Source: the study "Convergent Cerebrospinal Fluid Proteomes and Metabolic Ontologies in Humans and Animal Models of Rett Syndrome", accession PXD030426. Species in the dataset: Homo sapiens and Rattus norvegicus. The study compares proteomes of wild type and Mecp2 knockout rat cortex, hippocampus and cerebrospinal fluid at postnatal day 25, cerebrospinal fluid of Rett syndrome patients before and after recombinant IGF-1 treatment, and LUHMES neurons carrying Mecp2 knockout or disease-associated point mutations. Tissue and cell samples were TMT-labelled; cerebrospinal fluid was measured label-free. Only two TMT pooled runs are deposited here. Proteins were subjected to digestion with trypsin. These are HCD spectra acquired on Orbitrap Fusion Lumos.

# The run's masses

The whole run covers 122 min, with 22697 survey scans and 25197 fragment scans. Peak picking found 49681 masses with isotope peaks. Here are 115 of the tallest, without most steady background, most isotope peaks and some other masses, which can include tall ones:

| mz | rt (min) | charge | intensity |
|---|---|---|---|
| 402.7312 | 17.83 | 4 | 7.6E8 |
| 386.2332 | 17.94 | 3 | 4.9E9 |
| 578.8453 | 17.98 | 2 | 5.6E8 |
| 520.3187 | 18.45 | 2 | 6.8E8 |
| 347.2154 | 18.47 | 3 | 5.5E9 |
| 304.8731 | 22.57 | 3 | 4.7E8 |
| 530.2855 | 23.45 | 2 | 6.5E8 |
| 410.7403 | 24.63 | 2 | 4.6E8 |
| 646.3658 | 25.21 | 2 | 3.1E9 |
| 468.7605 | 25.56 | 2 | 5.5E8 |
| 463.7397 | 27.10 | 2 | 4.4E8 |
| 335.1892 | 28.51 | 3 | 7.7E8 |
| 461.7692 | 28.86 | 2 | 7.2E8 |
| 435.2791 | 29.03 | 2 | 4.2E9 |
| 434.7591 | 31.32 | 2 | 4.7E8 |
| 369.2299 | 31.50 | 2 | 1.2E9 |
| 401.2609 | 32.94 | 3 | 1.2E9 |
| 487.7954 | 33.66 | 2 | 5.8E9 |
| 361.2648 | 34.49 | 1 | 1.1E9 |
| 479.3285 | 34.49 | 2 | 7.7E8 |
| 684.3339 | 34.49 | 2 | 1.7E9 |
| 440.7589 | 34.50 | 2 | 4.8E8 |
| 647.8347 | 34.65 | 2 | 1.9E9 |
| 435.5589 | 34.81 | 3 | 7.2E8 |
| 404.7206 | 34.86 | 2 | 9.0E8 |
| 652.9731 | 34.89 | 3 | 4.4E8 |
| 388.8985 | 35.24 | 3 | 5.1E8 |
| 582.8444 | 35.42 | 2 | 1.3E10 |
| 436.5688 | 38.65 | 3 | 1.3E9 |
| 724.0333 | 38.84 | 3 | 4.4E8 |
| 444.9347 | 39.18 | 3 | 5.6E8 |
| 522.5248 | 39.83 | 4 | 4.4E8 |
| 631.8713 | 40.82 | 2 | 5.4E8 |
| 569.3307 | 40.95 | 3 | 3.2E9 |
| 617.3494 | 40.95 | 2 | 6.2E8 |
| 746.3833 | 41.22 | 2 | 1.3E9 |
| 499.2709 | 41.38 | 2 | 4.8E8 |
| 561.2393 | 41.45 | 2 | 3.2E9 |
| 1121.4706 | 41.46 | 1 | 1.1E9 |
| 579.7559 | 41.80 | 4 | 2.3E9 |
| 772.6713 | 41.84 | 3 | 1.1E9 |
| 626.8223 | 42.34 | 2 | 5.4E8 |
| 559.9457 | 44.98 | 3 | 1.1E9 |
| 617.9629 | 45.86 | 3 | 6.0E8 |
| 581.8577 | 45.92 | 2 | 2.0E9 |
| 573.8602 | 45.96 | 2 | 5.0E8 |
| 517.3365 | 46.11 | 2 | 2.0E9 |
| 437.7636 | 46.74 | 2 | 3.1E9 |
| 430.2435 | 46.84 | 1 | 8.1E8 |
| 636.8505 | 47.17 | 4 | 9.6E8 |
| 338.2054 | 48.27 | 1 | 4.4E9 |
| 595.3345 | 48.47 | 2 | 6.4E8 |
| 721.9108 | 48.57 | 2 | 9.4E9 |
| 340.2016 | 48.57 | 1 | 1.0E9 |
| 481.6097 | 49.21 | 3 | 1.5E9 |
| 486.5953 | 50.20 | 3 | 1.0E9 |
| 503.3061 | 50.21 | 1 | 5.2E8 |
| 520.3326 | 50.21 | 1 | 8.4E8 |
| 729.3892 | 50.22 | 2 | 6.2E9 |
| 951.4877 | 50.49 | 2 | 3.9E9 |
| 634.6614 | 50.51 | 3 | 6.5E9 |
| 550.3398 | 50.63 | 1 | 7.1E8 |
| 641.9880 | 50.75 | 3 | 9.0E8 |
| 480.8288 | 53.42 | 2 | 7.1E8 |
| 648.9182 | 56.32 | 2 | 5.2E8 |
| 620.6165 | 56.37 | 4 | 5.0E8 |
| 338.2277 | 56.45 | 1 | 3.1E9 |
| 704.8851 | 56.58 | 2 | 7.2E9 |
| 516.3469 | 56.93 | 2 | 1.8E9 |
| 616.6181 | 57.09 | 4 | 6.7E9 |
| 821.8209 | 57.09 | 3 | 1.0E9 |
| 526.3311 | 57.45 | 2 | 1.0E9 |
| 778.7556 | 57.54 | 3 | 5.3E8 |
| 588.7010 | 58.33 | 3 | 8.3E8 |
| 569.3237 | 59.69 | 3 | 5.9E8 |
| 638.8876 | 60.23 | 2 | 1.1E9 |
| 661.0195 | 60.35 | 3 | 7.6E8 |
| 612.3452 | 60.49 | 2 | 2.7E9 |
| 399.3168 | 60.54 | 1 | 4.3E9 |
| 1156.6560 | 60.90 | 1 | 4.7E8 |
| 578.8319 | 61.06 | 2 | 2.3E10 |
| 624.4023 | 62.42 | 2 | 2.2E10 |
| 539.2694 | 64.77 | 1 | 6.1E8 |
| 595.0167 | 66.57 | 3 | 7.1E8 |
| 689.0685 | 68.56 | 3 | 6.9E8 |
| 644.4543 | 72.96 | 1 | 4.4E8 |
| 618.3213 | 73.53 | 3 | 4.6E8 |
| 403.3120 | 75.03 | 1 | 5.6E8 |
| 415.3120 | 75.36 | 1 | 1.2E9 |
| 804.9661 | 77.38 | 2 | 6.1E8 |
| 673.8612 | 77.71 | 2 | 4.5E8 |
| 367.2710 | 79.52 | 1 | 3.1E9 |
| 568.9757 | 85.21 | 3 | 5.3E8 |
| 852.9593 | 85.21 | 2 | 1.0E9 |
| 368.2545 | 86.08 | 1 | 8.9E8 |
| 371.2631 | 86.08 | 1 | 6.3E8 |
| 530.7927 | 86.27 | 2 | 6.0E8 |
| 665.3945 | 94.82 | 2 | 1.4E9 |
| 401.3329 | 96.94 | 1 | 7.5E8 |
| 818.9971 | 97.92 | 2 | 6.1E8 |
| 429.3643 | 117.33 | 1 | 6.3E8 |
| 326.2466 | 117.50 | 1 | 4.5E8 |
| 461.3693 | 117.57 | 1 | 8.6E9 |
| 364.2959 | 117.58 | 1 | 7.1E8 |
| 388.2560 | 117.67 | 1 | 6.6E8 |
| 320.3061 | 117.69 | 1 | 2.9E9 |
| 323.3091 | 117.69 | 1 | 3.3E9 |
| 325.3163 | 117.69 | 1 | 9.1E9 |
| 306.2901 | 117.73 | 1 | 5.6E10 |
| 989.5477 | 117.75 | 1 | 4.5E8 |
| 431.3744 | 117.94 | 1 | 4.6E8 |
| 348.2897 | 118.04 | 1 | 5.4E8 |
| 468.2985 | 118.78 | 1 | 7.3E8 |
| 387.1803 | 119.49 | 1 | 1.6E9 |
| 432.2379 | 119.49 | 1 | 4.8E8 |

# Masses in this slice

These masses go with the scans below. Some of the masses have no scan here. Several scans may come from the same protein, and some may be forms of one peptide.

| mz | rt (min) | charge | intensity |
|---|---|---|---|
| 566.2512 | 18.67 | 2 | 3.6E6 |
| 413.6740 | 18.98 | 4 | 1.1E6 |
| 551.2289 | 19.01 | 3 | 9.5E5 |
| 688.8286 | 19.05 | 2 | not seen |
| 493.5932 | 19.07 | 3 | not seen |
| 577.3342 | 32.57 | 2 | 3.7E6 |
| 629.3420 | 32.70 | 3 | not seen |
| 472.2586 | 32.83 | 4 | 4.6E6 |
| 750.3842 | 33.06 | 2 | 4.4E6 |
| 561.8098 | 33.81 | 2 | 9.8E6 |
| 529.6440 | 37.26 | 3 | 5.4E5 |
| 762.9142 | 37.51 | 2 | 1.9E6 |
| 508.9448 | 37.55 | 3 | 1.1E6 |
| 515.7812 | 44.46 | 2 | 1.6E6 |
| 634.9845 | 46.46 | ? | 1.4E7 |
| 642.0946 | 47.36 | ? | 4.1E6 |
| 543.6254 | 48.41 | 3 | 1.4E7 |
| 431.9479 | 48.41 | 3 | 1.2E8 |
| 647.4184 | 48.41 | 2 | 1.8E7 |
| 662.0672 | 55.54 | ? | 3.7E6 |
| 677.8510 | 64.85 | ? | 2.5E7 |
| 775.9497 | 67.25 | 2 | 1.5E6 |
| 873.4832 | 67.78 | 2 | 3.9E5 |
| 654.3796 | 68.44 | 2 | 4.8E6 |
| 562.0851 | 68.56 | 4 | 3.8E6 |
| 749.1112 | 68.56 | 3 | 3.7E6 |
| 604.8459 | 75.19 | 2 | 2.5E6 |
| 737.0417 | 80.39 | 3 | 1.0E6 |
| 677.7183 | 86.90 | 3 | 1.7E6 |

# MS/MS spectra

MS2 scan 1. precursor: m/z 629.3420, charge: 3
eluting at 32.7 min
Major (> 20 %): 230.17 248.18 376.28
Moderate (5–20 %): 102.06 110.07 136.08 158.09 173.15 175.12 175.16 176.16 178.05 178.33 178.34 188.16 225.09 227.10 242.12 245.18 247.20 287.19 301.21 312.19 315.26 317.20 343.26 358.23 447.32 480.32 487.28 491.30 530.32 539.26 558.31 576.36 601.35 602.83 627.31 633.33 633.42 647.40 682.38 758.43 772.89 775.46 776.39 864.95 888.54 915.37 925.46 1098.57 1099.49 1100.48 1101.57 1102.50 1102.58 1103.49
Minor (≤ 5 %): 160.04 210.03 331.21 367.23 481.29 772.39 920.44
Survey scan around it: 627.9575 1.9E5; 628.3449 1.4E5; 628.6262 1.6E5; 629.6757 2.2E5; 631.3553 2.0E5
Hits:
* (tmt)-LHSDQDRGDGSLK(tmt) [firm]
Fragment annotation:
mz,ion
110.07,imm H
230.17,whole tag
245.18,y2 2+
315.26,a1
343.26,b1
376.28,y1
480.32,b2
481.29,y7 2+
602.83,y9 2+
627.31,b9 2+
633.42,y4
682.38,b4
772.39,y12 2+
772.89,y12 2+ isotope
925.46,b6

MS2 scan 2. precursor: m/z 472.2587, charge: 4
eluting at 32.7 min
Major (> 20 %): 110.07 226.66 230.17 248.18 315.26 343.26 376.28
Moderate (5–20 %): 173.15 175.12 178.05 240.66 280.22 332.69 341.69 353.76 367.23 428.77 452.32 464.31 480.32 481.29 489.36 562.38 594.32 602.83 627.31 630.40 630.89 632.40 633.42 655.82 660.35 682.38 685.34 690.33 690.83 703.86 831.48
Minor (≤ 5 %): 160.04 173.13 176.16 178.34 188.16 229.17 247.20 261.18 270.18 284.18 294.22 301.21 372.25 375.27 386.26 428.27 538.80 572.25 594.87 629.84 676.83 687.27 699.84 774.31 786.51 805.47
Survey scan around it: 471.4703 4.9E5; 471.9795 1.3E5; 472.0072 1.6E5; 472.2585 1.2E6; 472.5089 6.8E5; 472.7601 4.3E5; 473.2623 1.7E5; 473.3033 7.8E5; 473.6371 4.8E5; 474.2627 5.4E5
The same neutral mass as scan 1, in a different charge state and at about the same time. Shared peaks include scan 1's b1, b2, b4, b9 2+, y1, y4, y7 2+ and y9 2+.
Hits:
* (tmt)-LHSDQDRGDGSLK(tmt) [firm]
Fragment annotation:
mz,ion
110.07,imm H
230.17,whole tag
240.66,b2 2+
284.18,b3 2+
315.26,a1
332.69,b4-H2O 2+
341.69,b4 2+
343.26,b1
376.28,y1
452.32,a2
480.32,b2
481.29,y7 2+
489.36,y2
538.80,y8 2+
594.32,y9-NH3 2+
602.83,y9 2+
627.31,b9 2+
633.42,y4
655.82,b10 2+
660.35,y10 2+
682.38,b4
690.33,b11-H2O 2+
690.83,b11-H2O 2+ isotope
703.86,y11 2+
805.47,y6

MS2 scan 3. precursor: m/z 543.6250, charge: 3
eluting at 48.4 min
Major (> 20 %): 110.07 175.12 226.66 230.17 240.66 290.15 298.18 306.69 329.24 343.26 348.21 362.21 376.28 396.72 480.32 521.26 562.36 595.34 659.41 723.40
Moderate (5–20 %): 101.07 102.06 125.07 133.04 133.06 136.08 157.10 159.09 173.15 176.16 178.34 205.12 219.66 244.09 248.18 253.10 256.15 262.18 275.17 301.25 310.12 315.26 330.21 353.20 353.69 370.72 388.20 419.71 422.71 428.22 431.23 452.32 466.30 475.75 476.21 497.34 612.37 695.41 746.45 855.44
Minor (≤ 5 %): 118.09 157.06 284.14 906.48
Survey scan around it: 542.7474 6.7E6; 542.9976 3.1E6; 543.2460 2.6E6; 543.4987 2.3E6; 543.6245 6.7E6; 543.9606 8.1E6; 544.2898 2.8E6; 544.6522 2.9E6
Hits:
* (tmt)-LHDQC(cam)SPWK(tmt) [firm]
Fragment annotation:
mz,ion
101.07,imm Q
110.07,imm H
133.04,imm C(cam)
159.09,imm W
230.17,whole tag
240.66,b2 2+
244.09,int. DQ
253.10,int. HD
256.15,int. PW-CO
284.14,int. PW
298.18,b3 2+
315.26,a1
330.21,y3 2+
343.26,b1
353.20,b4-H2O 2+
353.69,b4-NH3 2+
362.21,b4 2+
376.28,y1
452.32,a2
480.32,b2
562.36,y2
595.34,b3
659.41,y3
695.41,a4
723.40,b4
746.45,y4
906.48,y5

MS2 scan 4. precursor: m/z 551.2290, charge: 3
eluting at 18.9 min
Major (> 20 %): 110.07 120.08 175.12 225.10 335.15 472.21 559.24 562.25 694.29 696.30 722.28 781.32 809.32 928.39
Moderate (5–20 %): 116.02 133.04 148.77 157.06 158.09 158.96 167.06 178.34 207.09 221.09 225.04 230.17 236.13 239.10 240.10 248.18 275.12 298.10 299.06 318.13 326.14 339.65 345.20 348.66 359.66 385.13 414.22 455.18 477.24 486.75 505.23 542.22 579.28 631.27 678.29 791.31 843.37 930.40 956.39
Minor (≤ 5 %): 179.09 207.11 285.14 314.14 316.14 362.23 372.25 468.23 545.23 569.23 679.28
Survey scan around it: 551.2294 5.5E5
Hits:
* (tmt)-DC(cam)GC(cam)SFHSHC(cam)R [firm]
Fragment annotation:
mz,ion
110.07,imm H
120.08,imm F
133.04,imm C(cam)
158.09,y1-NH3
175.12,y1
207.09,int. HS-H2O
225.10,int. HS
230.17,whole tag
285.14,int. FH
298.10,int. HC(cam)
318.13,y2-NH3
335.15,y2
339.65,y5-H2O 2+
345.20,b1
348.66,y5 2+
385.13,int. SHC(cam)
455.18,y3-NH3
472.21,y3
477.24,a2
505.23,b2
542.22,y4-NH3
545.23,precursor-H2O 3+
559.24,y4
562.25,b3
678.29,y5-H2O
679.28,y5-NH3
694.29,a4
696.30,y5
722.28,b4
781.32,a5
791.31,b5-H2O
809.32,b5
843.37,y6
928.39,a6
930.40,y7
956.39,b6

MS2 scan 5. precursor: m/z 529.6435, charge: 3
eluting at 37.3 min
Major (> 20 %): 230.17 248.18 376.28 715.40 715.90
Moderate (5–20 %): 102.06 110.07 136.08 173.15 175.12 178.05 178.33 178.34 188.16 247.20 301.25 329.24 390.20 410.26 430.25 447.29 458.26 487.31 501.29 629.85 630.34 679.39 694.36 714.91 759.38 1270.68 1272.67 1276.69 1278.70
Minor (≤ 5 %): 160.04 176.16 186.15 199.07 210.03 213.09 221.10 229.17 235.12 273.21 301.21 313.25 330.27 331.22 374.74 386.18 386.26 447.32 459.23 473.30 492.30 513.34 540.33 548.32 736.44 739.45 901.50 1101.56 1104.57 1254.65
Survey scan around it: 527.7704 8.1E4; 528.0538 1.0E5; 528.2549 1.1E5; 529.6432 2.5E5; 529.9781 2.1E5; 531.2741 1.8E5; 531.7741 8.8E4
Hits:
* (tmt)-VYSDC(cam)K(tmt)K(tmt) [tentative]
Fragment annotation:
mz,ion
136.08,imm Y
230.17,whole tag
301.25,a1
329.24,b1
376.28,y1
447.29,y3 2+
492.30,b2
548.32,y5 2+
629.85,y6 2+
694.36,b4

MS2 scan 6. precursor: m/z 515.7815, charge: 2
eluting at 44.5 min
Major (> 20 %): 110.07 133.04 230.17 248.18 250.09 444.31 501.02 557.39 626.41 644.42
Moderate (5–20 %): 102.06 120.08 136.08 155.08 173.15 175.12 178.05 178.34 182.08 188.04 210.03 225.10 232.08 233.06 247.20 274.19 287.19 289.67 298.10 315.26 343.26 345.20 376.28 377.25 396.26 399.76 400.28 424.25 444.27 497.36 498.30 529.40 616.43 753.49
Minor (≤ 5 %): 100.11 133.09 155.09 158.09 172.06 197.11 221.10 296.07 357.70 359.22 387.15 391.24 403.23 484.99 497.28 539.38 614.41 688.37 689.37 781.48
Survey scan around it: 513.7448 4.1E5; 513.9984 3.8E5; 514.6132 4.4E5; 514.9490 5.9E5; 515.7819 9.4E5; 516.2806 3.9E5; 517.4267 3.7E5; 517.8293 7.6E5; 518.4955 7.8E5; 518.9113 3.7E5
Hits:
* (tmt)-LTLSHC(cam)A [tentative]
* (tmt)-LTISHC(cam)A [tentative]
The sequence fits with Ile and with Leu.
Fragment annotation, taking the likeliest candidate:
mz,ion
110.07,imm H
133.04,imm C(cam)
197.11,int. SH-CO
225.10,int. SH
230.17,whole tag
232.08,y2-H2O
250.09,y2
298.10,int. HC(cam)
315.26,a1
343.26,b1
387.15,y3
391.24,b5 2+
444.31,b2
529.40,a3
539.38,b3-H2O
557.39,b3
616.43,a4
626.41,b4-H2O
644.42,b4
753.49,a5
781.48,b5

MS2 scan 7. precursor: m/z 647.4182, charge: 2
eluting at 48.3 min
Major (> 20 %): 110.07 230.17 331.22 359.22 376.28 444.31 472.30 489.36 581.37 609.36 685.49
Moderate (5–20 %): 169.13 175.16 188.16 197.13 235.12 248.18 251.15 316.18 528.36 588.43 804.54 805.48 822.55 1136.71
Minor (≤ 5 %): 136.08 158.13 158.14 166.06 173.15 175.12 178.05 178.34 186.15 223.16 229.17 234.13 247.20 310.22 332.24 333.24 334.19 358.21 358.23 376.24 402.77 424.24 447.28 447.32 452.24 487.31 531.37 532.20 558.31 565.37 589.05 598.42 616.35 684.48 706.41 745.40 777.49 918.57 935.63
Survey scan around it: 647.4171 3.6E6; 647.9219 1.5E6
Hits:
* (tmt)-ELHPVLK(tmt) [firm]
Fragment annotation:
mz,ion
110.07,imm H
169.13,int. PV-CO
197.13,int. PV
223.16,int. LH-CO
230.17,whole tag
235.12,int. HP
251.15,int. LH
310.22,int. PVL
331.22,a1
334.19,int. HPV
359.22,b1
376.28,y1
444.31,a2
447.28,int. LHPV
472.30,b2
489.36,y2
581.37,a3
588.43,y3
609.36,b3
685.49,y4
706.41,b4
777.49,a5
805.48,b5
822.55,y5
918.57,b6
935.63,y6

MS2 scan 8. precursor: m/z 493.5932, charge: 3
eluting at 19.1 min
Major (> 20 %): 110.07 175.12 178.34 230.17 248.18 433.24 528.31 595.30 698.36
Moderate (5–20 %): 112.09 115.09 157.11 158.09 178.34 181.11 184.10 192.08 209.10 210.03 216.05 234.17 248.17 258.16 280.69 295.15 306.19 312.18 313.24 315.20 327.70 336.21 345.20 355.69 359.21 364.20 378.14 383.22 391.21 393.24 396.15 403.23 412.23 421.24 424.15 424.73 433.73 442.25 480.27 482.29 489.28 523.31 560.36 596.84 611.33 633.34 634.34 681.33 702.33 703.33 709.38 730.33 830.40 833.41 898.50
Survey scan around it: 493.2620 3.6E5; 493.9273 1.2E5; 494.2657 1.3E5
Hits:
* (tmt)-YSDPDRRPSR at M+1 [good]
Fragment annotation:
mz,ion
112.09,imm R-NH3
157.11,y1-H2O
158.09,y1-NH3
175.12,y1
230.17,whole tag
258.16,y4 2+
327.70,y5-NH3 2+
336.21,y5 2+
359.21,y3
393.24,b1
433.24,y7-H2O 2+
433.73,y7-NH3 2+
442.25,y7 2+
480.27,b2
595.30,b3
709.38,int. PDRRPS

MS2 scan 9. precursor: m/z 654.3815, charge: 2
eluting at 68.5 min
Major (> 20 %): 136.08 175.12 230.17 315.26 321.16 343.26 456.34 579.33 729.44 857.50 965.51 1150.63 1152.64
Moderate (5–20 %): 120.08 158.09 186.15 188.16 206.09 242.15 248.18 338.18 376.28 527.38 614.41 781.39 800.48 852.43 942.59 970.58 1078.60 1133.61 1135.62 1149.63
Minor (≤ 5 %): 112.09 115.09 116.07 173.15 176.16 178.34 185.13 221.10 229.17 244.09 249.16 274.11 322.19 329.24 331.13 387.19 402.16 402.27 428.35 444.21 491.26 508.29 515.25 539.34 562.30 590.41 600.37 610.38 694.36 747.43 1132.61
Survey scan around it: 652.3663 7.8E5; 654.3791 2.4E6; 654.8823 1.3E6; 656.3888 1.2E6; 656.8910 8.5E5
Hits:
* (tmt)-LLASDAGLYR [firm]
Fragment annotation:
mz,ion
112.09,imm R-NH3
136.08,imm Y
158.09,y1-NH3
175.12,y1
185.13,int. LA
230.17,whole tag
242.15,int. AGL
244.09,int. DAG
274.11,int. ASD
315.26,a1
321.16,y2-NH3
331.13,int. SDAG
338.18,y2
343.26,b1
387.19,int. LASD
428.35,a2
456.34,b2
491.26,y4-NH3
508.29,y4
527.38,b3
562.30,y5-NH3
579.33,y5
614.41,b4
694.36,y6
729.44,b5
781.39,y7
800.48,b6
852.43,y8
857.50,b7
942.59,a8
965.51,y9
970.58,b8

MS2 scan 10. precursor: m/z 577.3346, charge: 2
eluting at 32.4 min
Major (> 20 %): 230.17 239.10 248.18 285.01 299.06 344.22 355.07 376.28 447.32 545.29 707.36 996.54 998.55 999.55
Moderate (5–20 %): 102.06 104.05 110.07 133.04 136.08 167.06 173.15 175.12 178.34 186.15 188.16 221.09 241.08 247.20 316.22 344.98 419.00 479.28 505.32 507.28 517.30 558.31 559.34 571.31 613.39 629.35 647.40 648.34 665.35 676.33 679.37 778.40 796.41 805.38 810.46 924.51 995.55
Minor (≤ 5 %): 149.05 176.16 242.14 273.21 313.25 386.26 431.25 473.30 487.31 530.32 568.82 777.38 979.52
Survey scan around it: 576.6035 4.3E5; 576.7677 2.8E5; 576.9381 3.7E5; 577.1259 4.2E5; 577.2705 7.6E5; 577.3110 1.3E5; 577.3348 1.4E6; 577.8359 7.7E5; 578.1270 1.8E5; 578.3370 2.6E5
Hits: none found

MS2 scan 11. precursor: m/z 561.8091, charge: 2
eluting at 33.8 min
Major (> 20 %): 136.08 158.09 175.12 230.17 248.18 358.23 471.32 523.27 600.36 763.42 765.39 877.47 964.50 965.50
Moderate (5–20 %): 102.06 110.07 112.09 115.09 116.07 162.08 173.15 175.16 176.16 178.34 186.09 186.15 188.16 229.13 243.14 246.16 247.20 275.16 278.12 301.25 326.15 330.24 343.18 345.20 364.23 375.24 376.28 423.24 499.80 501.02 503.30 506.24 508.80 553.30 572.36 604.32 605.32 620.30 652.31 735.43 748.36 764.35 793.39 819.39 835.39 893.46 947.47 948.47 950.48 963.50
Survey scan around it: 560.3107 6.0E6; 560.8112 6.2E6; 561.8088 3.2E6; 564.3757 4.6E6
Hits:
* (tmt)-QLEYNAR [firm]
Fragment annotation:
mz,ion
102.06,imm E
112.09,imm R-NH3
136.08,imm Y
158.09,y1-NH3
175.12,y1
186.09,int. NA
229.13,y2-NH3
230.17,whole tag
243.14,int. LE
246.16,y2
278.12,int. YN
330.24,a1
343.18,y3-NH3
358.23,b1
471.32,b2
506.24,y4-NH3
523.27,y4
553.30,precursor-NH3 2+
572.36,a3
600.36,b3
652.31,y5
735.43,a4
763.42,b4
765.39,y6
877.47,b5

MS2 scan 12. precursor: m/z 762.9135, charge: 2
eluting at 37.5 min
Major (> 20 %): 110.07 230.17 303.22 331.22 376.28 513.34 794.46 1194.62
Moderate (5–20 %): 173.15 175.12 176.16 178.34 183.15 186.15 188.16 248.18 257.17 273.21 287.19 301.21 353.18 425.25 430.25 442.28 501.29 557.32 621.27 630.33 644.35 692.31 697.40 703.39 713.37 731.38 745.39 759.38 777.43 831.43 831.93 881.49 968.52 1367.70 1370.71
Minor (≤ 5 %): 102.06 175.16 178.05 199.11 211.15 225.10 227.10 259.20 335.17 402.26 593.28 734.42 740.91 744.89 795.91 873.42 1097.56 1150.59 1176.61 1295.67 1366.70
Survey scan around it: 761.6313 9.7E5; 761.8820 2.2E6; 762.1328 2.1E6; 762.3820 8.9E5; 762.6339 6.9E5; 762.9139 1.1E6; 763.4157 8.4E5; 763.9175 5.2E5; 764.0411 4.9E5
Hits:
* (tmt)-TPESSPPGTPIGR [firm]
Fragment annotation:
mz,ion
102.06,imm E
175.12,y1
230.17,whole tag
303.22,a1
331.22,b1
353.18,int. PPGT
425.25,y4-NH3
442.28,y4
557.32,b3
644.35,b4
697.40,y7
703.39,a5
713.37,b5-H2O
731.38,b5
777.43,y8-NH3
794.46,y8
881.49,y9
968.52,y10
1097.56,y11
1176.61,y12-H2O
1194.62,y12
Probably co-isolated: (tmt)-AEAEENEK(tmt)ETAVSTEDDSHHK(tmt)/4 at m/z 761.63, with y1 376.28, b2 430.25, b3 501.29, y2 513.34, b4 630.33, b5 759.38, b6 873.42

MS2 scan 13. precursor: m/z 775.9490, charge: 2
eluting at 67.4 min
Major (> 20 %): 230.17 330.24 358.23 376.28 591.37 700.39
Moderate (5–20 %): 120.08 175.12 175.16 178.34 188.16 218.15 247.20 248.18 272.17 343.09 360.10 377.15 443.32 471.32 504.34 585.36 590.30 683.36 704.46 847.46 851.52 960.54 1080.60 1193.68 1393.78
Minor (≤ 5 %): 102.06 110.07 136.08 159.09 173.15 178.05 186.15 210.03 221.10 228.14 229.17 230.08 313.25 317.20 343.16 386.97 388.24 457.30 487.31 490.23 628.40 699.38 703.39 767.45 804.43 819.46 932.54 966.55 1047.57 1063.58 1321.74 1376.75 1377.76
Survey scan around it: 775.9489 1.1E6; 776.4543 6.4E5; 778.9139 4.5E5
Hits:
* (tmt)-QINDFISQK(tmt) [firm]
Fragment annotation:
mz,ion
120.08,imm F
228.14,int. IN
230.08,int. ND
230.17,whole tag
330.24,a1
343.16,int. IND
358.23,b1
376.28,y1
377.15,int. NDF
443.32,a2
471.32,b2
487.31,y2-NH3
490.23,int. INDF
504.34,y2
585.36,b3
591.37,y3
683.36,b4-NH3
700.39,b4
704.46,y4
767.45,precursor-NH3 2+
819.46,a5
847.46,b5
851.52,y5
932.54,a6
960.54,b6
966.55,y6
1047.57,b7
1063.58,y7-NH3
1080.60,y7
1193.68,y8

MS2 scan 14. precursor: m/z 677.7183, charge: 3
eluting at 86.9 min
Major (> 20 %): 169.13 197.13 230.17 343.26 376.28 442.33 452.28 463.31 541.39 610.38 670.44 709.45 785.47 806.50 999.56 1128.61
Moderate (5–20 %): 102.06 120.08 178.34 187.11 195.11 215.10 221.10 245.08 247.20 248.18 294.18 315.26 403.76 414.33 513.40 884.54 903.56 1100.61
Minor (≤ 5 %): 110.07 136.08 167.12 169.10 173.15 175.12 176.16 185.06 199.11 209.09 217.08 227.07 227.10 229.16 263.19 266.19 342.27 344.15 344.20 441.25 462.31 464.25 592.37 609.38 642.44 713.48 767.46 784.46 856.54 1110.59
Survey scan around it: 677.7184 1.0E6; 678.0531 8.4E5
Hits:
* (tmt)-IVVEDVDEPPVFSK(tmt) [firm]
Fragment annotation:
mz,ion
102.06,imm E
120.08,imm F
167.12,int. PP-CO
169.13,int. PV-CO
187.11,int. DV-CO
195.11,int. PP
197.13,int. PV
199.11,int. EP-CO
209.09,int. EP-H2O
215.10,int. DV
217.08,int. ED-CO
227.07,int. ED-H2O
227.10,int. EP
230.17,whole tag
245.08,int. ED
294.18,int. PPV
315.26,a1
343.26,b1
344.15,int. VED
344.20,int. PVF
376.28,y1
403.76,y5 2+
414.33,a2
441.25,int. PPVF
442.33,b2
452.28,y6 2+
463.31,y2
513.40,a3
541.39,b3
592.37,y3-H2O
610.38,y3
642.44,a4
670.44,b4
709.45,y4
767.46,b5-H2O
785.47,b5
806.50,y5
856.54,a6
884.54,b6
903.56,y6
999.56,b7
1100.61,a8
1110.59,b8-H2O
1128.61,b8

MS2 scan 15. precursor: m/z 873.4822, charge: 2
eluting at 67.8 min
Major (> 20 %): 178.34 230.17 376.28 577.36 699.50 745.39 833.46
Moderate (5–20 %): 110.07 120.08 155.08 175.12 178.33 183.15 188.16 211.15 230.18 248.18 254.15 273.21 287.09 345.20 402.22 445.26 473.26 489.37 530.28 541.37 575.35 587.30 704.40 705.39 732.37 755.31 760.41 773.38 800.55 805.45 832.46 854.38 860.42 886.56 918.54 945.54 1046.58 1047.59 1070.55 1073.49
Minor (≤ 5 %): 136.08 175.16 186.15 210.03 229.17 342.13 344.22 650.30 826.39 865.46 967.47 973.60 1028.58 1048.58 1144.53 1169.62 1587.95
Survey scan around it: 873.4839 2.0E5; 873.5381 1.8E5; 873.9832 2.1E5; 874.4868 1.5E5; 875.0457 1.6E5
Hits:
* (tmt)-DGAGGWSPLVSNK(tmt) [firm]
Fragment annotation:
mz,ion
230.17,whole tag
345.20,b1
376.28,y1
402.22,b2
445.26,a3
473.26,b3
530.28,b4
577.36,y3
587.30,b5
745.39,a6
773.38,b6
860.42,b7
886.56,y6
973.60,y7
1070.55,b9
1169.62,b10

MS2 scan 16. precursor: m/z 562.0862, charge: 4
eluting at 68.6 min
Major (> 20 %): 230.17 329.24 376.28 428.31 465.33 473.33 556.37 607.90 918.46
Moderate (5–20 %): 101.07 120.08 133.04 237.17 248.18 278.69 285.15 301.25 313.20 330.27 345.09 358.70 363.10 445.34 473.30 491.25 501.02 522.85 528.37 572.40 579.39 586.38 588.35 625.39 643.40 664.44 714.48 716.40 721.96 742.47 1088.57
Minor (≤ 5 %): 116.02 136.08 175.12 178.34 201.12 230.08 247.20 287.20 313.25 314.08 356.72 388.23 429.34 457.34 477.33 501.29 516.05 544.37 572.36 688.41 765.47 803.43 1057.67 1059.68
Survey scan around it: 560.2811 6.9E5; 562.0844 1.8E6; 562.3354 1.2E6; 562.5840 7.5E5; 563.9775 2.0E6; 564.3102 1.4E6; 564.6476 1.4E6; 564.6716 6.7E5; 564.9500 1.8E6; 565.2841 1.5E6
Hits:
* (tmt)-VVQC(cam)SDLGLDK(tmt)VPK(tmt) [firm]
Fragment annotation:
mz,ion
101.07,imm Q
133.04,imm C(cam)
230.17,whole tag
237.17,y2 2+
301.25,a1
329.24,b1
345.09,int. C(cam)SD-H2O
363.10,int. C(cam)SD
376.28,y1
428.31,b2
429.34,int. K(tmt)V-CO
457.34,int. K(tmt)V
465.33,y4 2+
473.30,int. DK(tmt)
473.33,y2
522.85,y5 2+
528.37,a3
556.37,b3
572.36,int. DK(tmt)V
572.40,y3
579.39,y6 2+
586.38,int. LDK(tmt)
607.90,y7 2+
643.40,int. GLDK(tmt)
664.44,y8 2+
688.41,a4
716.40,b4
721.96,y9 2+
765.47,y10 2+
803.43,b5
918.46,b6
1088.57,b8

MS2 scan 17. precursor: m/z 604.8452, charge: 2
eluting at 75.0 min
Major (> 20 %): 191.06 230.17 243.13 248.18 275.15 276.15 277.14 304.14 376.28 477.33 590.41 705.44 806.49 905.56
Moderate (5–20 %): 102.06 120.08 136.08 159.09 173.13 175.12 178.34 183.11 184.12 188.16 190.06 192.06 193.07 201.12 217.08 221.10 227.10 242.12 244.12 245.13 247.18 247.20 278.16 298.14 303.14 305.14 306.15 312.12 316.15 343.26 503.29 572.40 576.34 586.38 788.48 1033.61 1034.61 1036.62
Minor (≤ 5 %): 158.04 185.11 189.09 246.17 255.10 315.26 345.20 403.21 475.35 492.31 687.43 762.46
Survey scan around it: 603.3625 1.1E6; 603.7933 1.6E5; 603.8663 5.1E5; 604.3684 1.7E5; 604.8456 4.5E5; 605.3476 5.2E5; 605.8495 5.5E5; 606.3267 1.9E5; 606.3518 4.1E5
Hits: no reliable match

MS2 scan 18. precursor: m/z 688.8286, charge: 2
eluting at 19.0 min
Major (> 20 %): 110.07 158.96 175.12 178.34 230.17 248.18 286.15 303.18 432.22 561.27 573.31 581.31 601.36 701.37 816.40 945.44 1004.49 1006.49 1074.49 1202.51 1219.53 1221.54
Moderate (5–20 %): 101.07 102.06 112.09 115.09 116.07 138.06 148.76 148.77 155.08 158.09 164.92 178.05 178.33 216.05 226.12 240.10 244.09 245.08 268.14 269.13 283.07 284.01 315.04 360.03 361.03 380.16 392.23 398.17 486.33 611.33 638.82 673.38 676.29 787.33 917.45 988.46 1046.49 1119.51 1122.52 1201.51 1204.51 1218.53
Hits:
* (tmt)-DK(succ)QDEEQR [good]
Fragment annotation:
mz,ion
101.07,imm Q
102.06,imm E
112.09,imm R-NH3
158.09,y1-NH3
175.12,y1
230.17,whole tag
286.15,y2-NH3
303.18,y2
432.22,y3
561.27,y4
573.31,b2
673.38,a3
676.29,y5
701.37,b3
787.33,y6-NH3
816.40,b4
917.45,a5
945.44,b5
1046.49,a6
1074.49,b6

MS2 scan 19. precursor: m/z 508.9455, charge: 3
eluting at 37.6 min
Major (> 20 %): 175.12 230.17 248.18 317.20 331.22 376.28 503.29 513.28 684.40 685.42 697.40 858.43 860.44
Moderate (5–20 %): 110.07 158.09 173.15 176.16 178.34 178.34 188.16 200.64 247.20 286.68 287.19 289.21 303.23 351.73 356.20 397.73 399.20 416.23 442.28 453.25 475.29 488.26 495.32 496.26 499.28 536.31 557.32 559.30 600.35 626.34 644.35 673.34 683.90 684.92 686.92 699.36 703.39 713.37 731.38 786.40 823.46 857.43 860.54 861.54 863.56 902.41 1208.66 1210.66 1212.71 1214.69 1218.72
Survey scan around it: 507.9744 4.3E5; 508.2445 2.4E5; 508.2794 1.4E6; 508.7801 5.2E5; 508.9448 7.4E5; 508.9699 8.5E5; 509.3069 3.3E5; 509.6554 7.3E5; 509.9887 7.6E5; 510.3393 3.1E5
Same neutral mass as scan 12, in a different charge state and at about the same time. Recurring here: that scan's b1, b3, b4, b5, y1, y4 and y7.
Hits:
* (tmt)-TPESSPPGTPIGR [firm]
Fragment annotation:
mz,ion
158.09,y1-NH3
175.12,y1
230.17,whole tag
303.23,a1
331.22,b1
397.73,y8 2+
442.28,y4
557.32,b3
600.35,y6
626.34,b4-H2O
644.35,b4
697.40,y7
703.39,a5
713.37,b5-H2O
731.38,b5

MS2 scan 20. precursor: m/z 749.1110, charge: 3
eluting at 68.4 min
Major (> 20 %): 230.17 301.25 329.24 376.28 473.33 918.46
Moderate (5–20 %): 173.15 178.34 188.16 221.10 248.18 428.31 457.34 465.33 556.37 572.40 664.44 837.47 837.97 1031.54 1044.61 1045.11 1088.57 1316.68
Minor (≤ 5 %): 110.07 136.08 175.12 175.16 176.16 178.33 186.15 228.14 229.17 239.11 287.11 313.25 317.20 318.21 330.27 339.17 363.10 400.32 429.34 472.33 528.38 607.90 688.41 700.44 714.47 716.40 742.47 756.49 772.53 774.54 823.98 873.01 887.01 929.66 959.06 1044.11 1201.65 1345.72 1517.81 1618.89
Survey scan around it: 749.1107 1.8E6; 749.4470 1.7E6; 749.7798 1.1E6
Same neutral mass as scan 16, in a different charge state and at about the same time. Recurring here: that scan's b6, b8, y1, y2, y3, y4 2+, y7 2+ and y8 2+.
Hits:
* (tmt)-VVQC(cam)SDLGLDK(tmt)VPK(tmt) [firm]
Fragment annotation:
mz,ion
228.14,int. VQ
230.17,whole tag
301.25,a1
329.24,b1
363.10,int. C(cam)SD
376.28,y1
400.32,a2
428.31,b2
429.34,int. K(tmt)V-CO
457.34,int. K(tmt)V
465.33,y4 2+
473.33,y2
528.38,a3
556.37,b3
572.40,y3
607.90,y7 2+
664.44,y8 2+
688.41,a4
716.40,b4
837.47,b11 2+
837.97,b11 2+ isotope
887.01,b12 2+
918.46,b6
929.66,y4
959.06,y13 2+
1031.54,b7
1088.57,b8
1201.65,b9
1316.68,b10

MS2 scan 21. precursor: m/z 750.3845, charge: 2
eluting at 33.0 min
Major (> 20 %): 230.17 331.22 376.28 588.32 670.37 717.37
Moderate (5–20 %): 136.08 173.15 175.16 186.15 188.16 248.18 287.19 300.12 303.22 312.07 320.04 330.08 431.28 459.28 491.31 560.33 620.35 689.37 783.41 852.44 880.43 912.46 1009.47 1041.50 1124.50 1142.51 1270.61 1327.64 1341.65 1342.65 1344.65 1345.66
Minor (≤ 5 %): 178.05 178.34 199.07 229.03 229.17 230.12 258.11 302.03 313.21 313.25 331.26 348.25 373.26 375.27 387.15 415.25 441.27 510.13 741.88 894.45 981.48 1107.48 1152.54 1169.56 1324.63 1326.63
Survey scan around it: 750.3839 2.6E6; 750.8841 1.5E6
Hits:
* (tmt)-TQEEYEDK(tmt) [firm]
Fragment annotation:
mz,ion
136.08,imm Y
230.12,int. QE-CO
230.17,whole tag
258.11,int. QE
303.22,a1
331.22,b1
376.28,y1
387.15,int. QEE
431.28,a2
441.27,b2-H2O
459.28,b2
491.31,y2
560.33,a3
588.32,b3
620.35,y3
689.37,a4
717.37,b4
741.88,precursor-NH3 2+
783.41,y4
852.44,a5
880.43,b5
894.45,y5-H2O
912.46,y5
981.48,a6
1009.47,b6
1041.50,y6
1107.48,b7-NH3
1124.50,b7
1152.54,y7-NH3
1169.56,y7

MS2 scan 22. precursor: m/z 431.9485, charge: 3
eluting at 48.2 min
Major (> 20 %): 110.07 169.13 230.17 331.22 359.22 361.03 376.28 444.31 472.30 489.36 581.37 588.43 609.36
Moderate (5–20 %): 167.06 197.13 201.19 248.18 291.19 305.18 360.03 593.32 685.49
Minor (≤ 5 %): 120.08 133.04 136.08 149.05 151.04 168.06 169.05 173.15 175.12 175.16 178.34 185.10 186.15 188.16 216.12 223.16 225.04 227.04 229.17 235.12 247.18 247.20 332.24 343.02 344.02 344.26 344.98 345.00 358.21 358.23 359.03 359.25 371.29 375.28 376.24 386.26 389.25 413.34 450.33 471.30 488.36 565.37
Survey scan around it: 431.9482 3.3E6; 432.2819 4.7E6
Same neutral mass as scan 7, in a different charge state and at about the same time. Recurring here: scan 7's b1, b2, b3, y1, y2, y3 and y4.
Hits:
* (tmt)-ELHPVLK(tmt) [firm]
Fragment annotation:
mz,ion
110.07,imm H
169.13,int. PV-CO
197.13,int. PV
229.17,y4 3+
230.17,whole tag
235.12,int. HP
305.18,b3 2+
331.22,a1
359.22,b1
359.25,y1-NH3
376.28,y1
444.31,a2
472.30,b2
489.36,y2
581.37,a3
588.43,y3
609.36,b3
685.49,y4

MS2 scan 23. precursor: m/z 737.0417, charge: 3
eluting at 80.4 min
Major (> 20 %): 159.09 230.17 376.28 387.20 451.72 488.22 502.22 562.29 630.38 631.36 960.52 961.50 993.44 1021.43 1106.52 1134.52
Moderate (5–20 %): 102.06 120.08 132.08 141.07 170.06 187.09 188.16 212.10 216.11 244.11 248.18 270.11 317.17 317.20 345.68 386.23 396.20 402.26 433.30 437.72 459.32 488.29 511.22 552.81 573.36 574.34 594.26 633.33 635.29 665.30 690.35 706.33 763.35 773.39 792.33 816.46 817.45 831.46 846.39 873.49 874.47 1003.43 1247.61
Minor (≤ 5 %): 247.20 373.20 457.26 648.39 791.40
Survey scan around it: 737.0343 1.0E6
Hits: not identified

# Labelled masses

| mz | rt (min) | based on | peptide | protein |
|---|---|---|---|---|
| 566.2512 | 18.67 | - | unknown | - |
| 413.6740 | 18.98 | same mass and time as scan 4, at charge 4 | (tmt)-DC(cam)GC(cam)SFHSHC(cam)R | MEGF8 |
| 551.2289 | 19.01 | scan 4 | (tmt)-DC(cam)GC(cam)SFHSHC(cam)R | MEGF8 |
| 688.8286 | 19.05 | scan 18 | (tmt)-DK(succ)QDEEQR | CALR |
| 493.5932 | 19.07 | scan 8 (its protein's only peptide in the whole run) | (tmt)-YSDPDRRPSR at M+1 | INAFM1 (rests on one peptide) |
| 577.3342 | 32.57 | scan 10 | unknown | - |
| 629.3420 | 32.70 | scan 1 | (tmt)-LHSDQDRGDGSLK(tmt) | CDH6 |
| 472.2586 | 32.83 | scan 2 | (tmt)-LHSDQDRGDGSLK(tmt) | CDH6 |
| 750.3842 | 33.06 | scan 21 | (tmt)-TQEEYEDK(tmt) | VCAN |
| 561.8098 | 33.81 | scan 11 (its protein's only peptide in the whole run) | (tmt)-QLEYNAR | PKP1 (rests on one peptide) |
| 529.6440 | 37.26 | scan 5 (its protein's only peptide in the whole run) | (tmt)-VYSDC(cam)K(tmt)K(tmt) (uncertain) | FZD6 (or a close relative), if the peptide is right (rests on one peptide) |
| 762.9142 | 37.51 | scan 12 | (tmt)-TPESSPPGTPIGR | CDH6 |
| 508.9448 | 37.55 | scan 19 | (tmt)-TPESSPPGTPIGR | CDH6 |
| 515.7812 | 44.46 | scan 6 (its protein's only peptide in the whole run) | (tmt)-LTLSHC(cam)A (I or L uncertain) | KDM6B (or a close relative) (rests on one peptide) |
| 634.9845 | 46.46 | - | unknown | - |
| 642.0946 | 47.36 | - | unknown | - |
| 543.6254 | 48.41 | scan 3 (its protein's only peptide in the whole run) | (tmt)-LHDQC(cam)SPWK(tmt) | FOLR2 (rests on one peptide) |
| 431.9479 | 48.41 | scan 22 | (tmt)-ELHPVLK(tmt) | FLG2 |
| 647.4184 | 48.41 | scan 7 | (tmt)-ELHPVLK(tmt) | FLG2 |
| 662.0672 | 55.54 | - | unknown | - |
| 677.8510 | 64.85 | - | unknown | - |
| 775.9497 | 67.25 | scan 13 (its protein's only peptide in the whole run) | (tmt)-QINDFISQK(tmt) | SERPINA12 (rests on one peptide) |
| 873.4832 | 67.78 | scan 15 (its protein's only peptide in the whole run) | (tmt)-DGAGGWSPLVSNK(tmt) | CNTNAP4 (rests on one peptide) |
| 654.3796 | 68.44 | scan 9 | (tmt)-LLASDAGLYR | VCAN |
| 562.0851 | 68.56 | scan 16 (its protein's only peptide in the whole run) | (tmt)-VVQC(cam)SDLGLDK(tmt)VPK(tmt) | DCN (rests on one peptide) |
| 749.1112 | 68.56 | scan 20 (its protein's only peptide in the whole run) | (tmt)-VVQC(cam)SDLGLDK(tmt)VPK(tmt) | DCN (rests on one peptide) |
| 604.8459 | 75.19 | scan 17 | unknown | - |
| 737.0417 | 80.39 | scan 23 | unknown | - |
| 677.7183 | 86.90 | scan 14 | (tmt)-IVVEDVDEPPVFSK(tmt) | CDH6 |

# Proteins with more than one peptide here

- Scans 1, 2, 12, 14 and 19: 3 peptides of Cadherin-6 (CDH6, P55285, Homo sapiens). These scans cover residues 77-89, 277-289 and 372-385 of its 790 residues.
- Scans 9 and 21: 2 peptides of Versican core protein (VCAN, P13611, Homo sapiens). These scans cover residues 120-129 and 2747-2754 of its 3396 residues.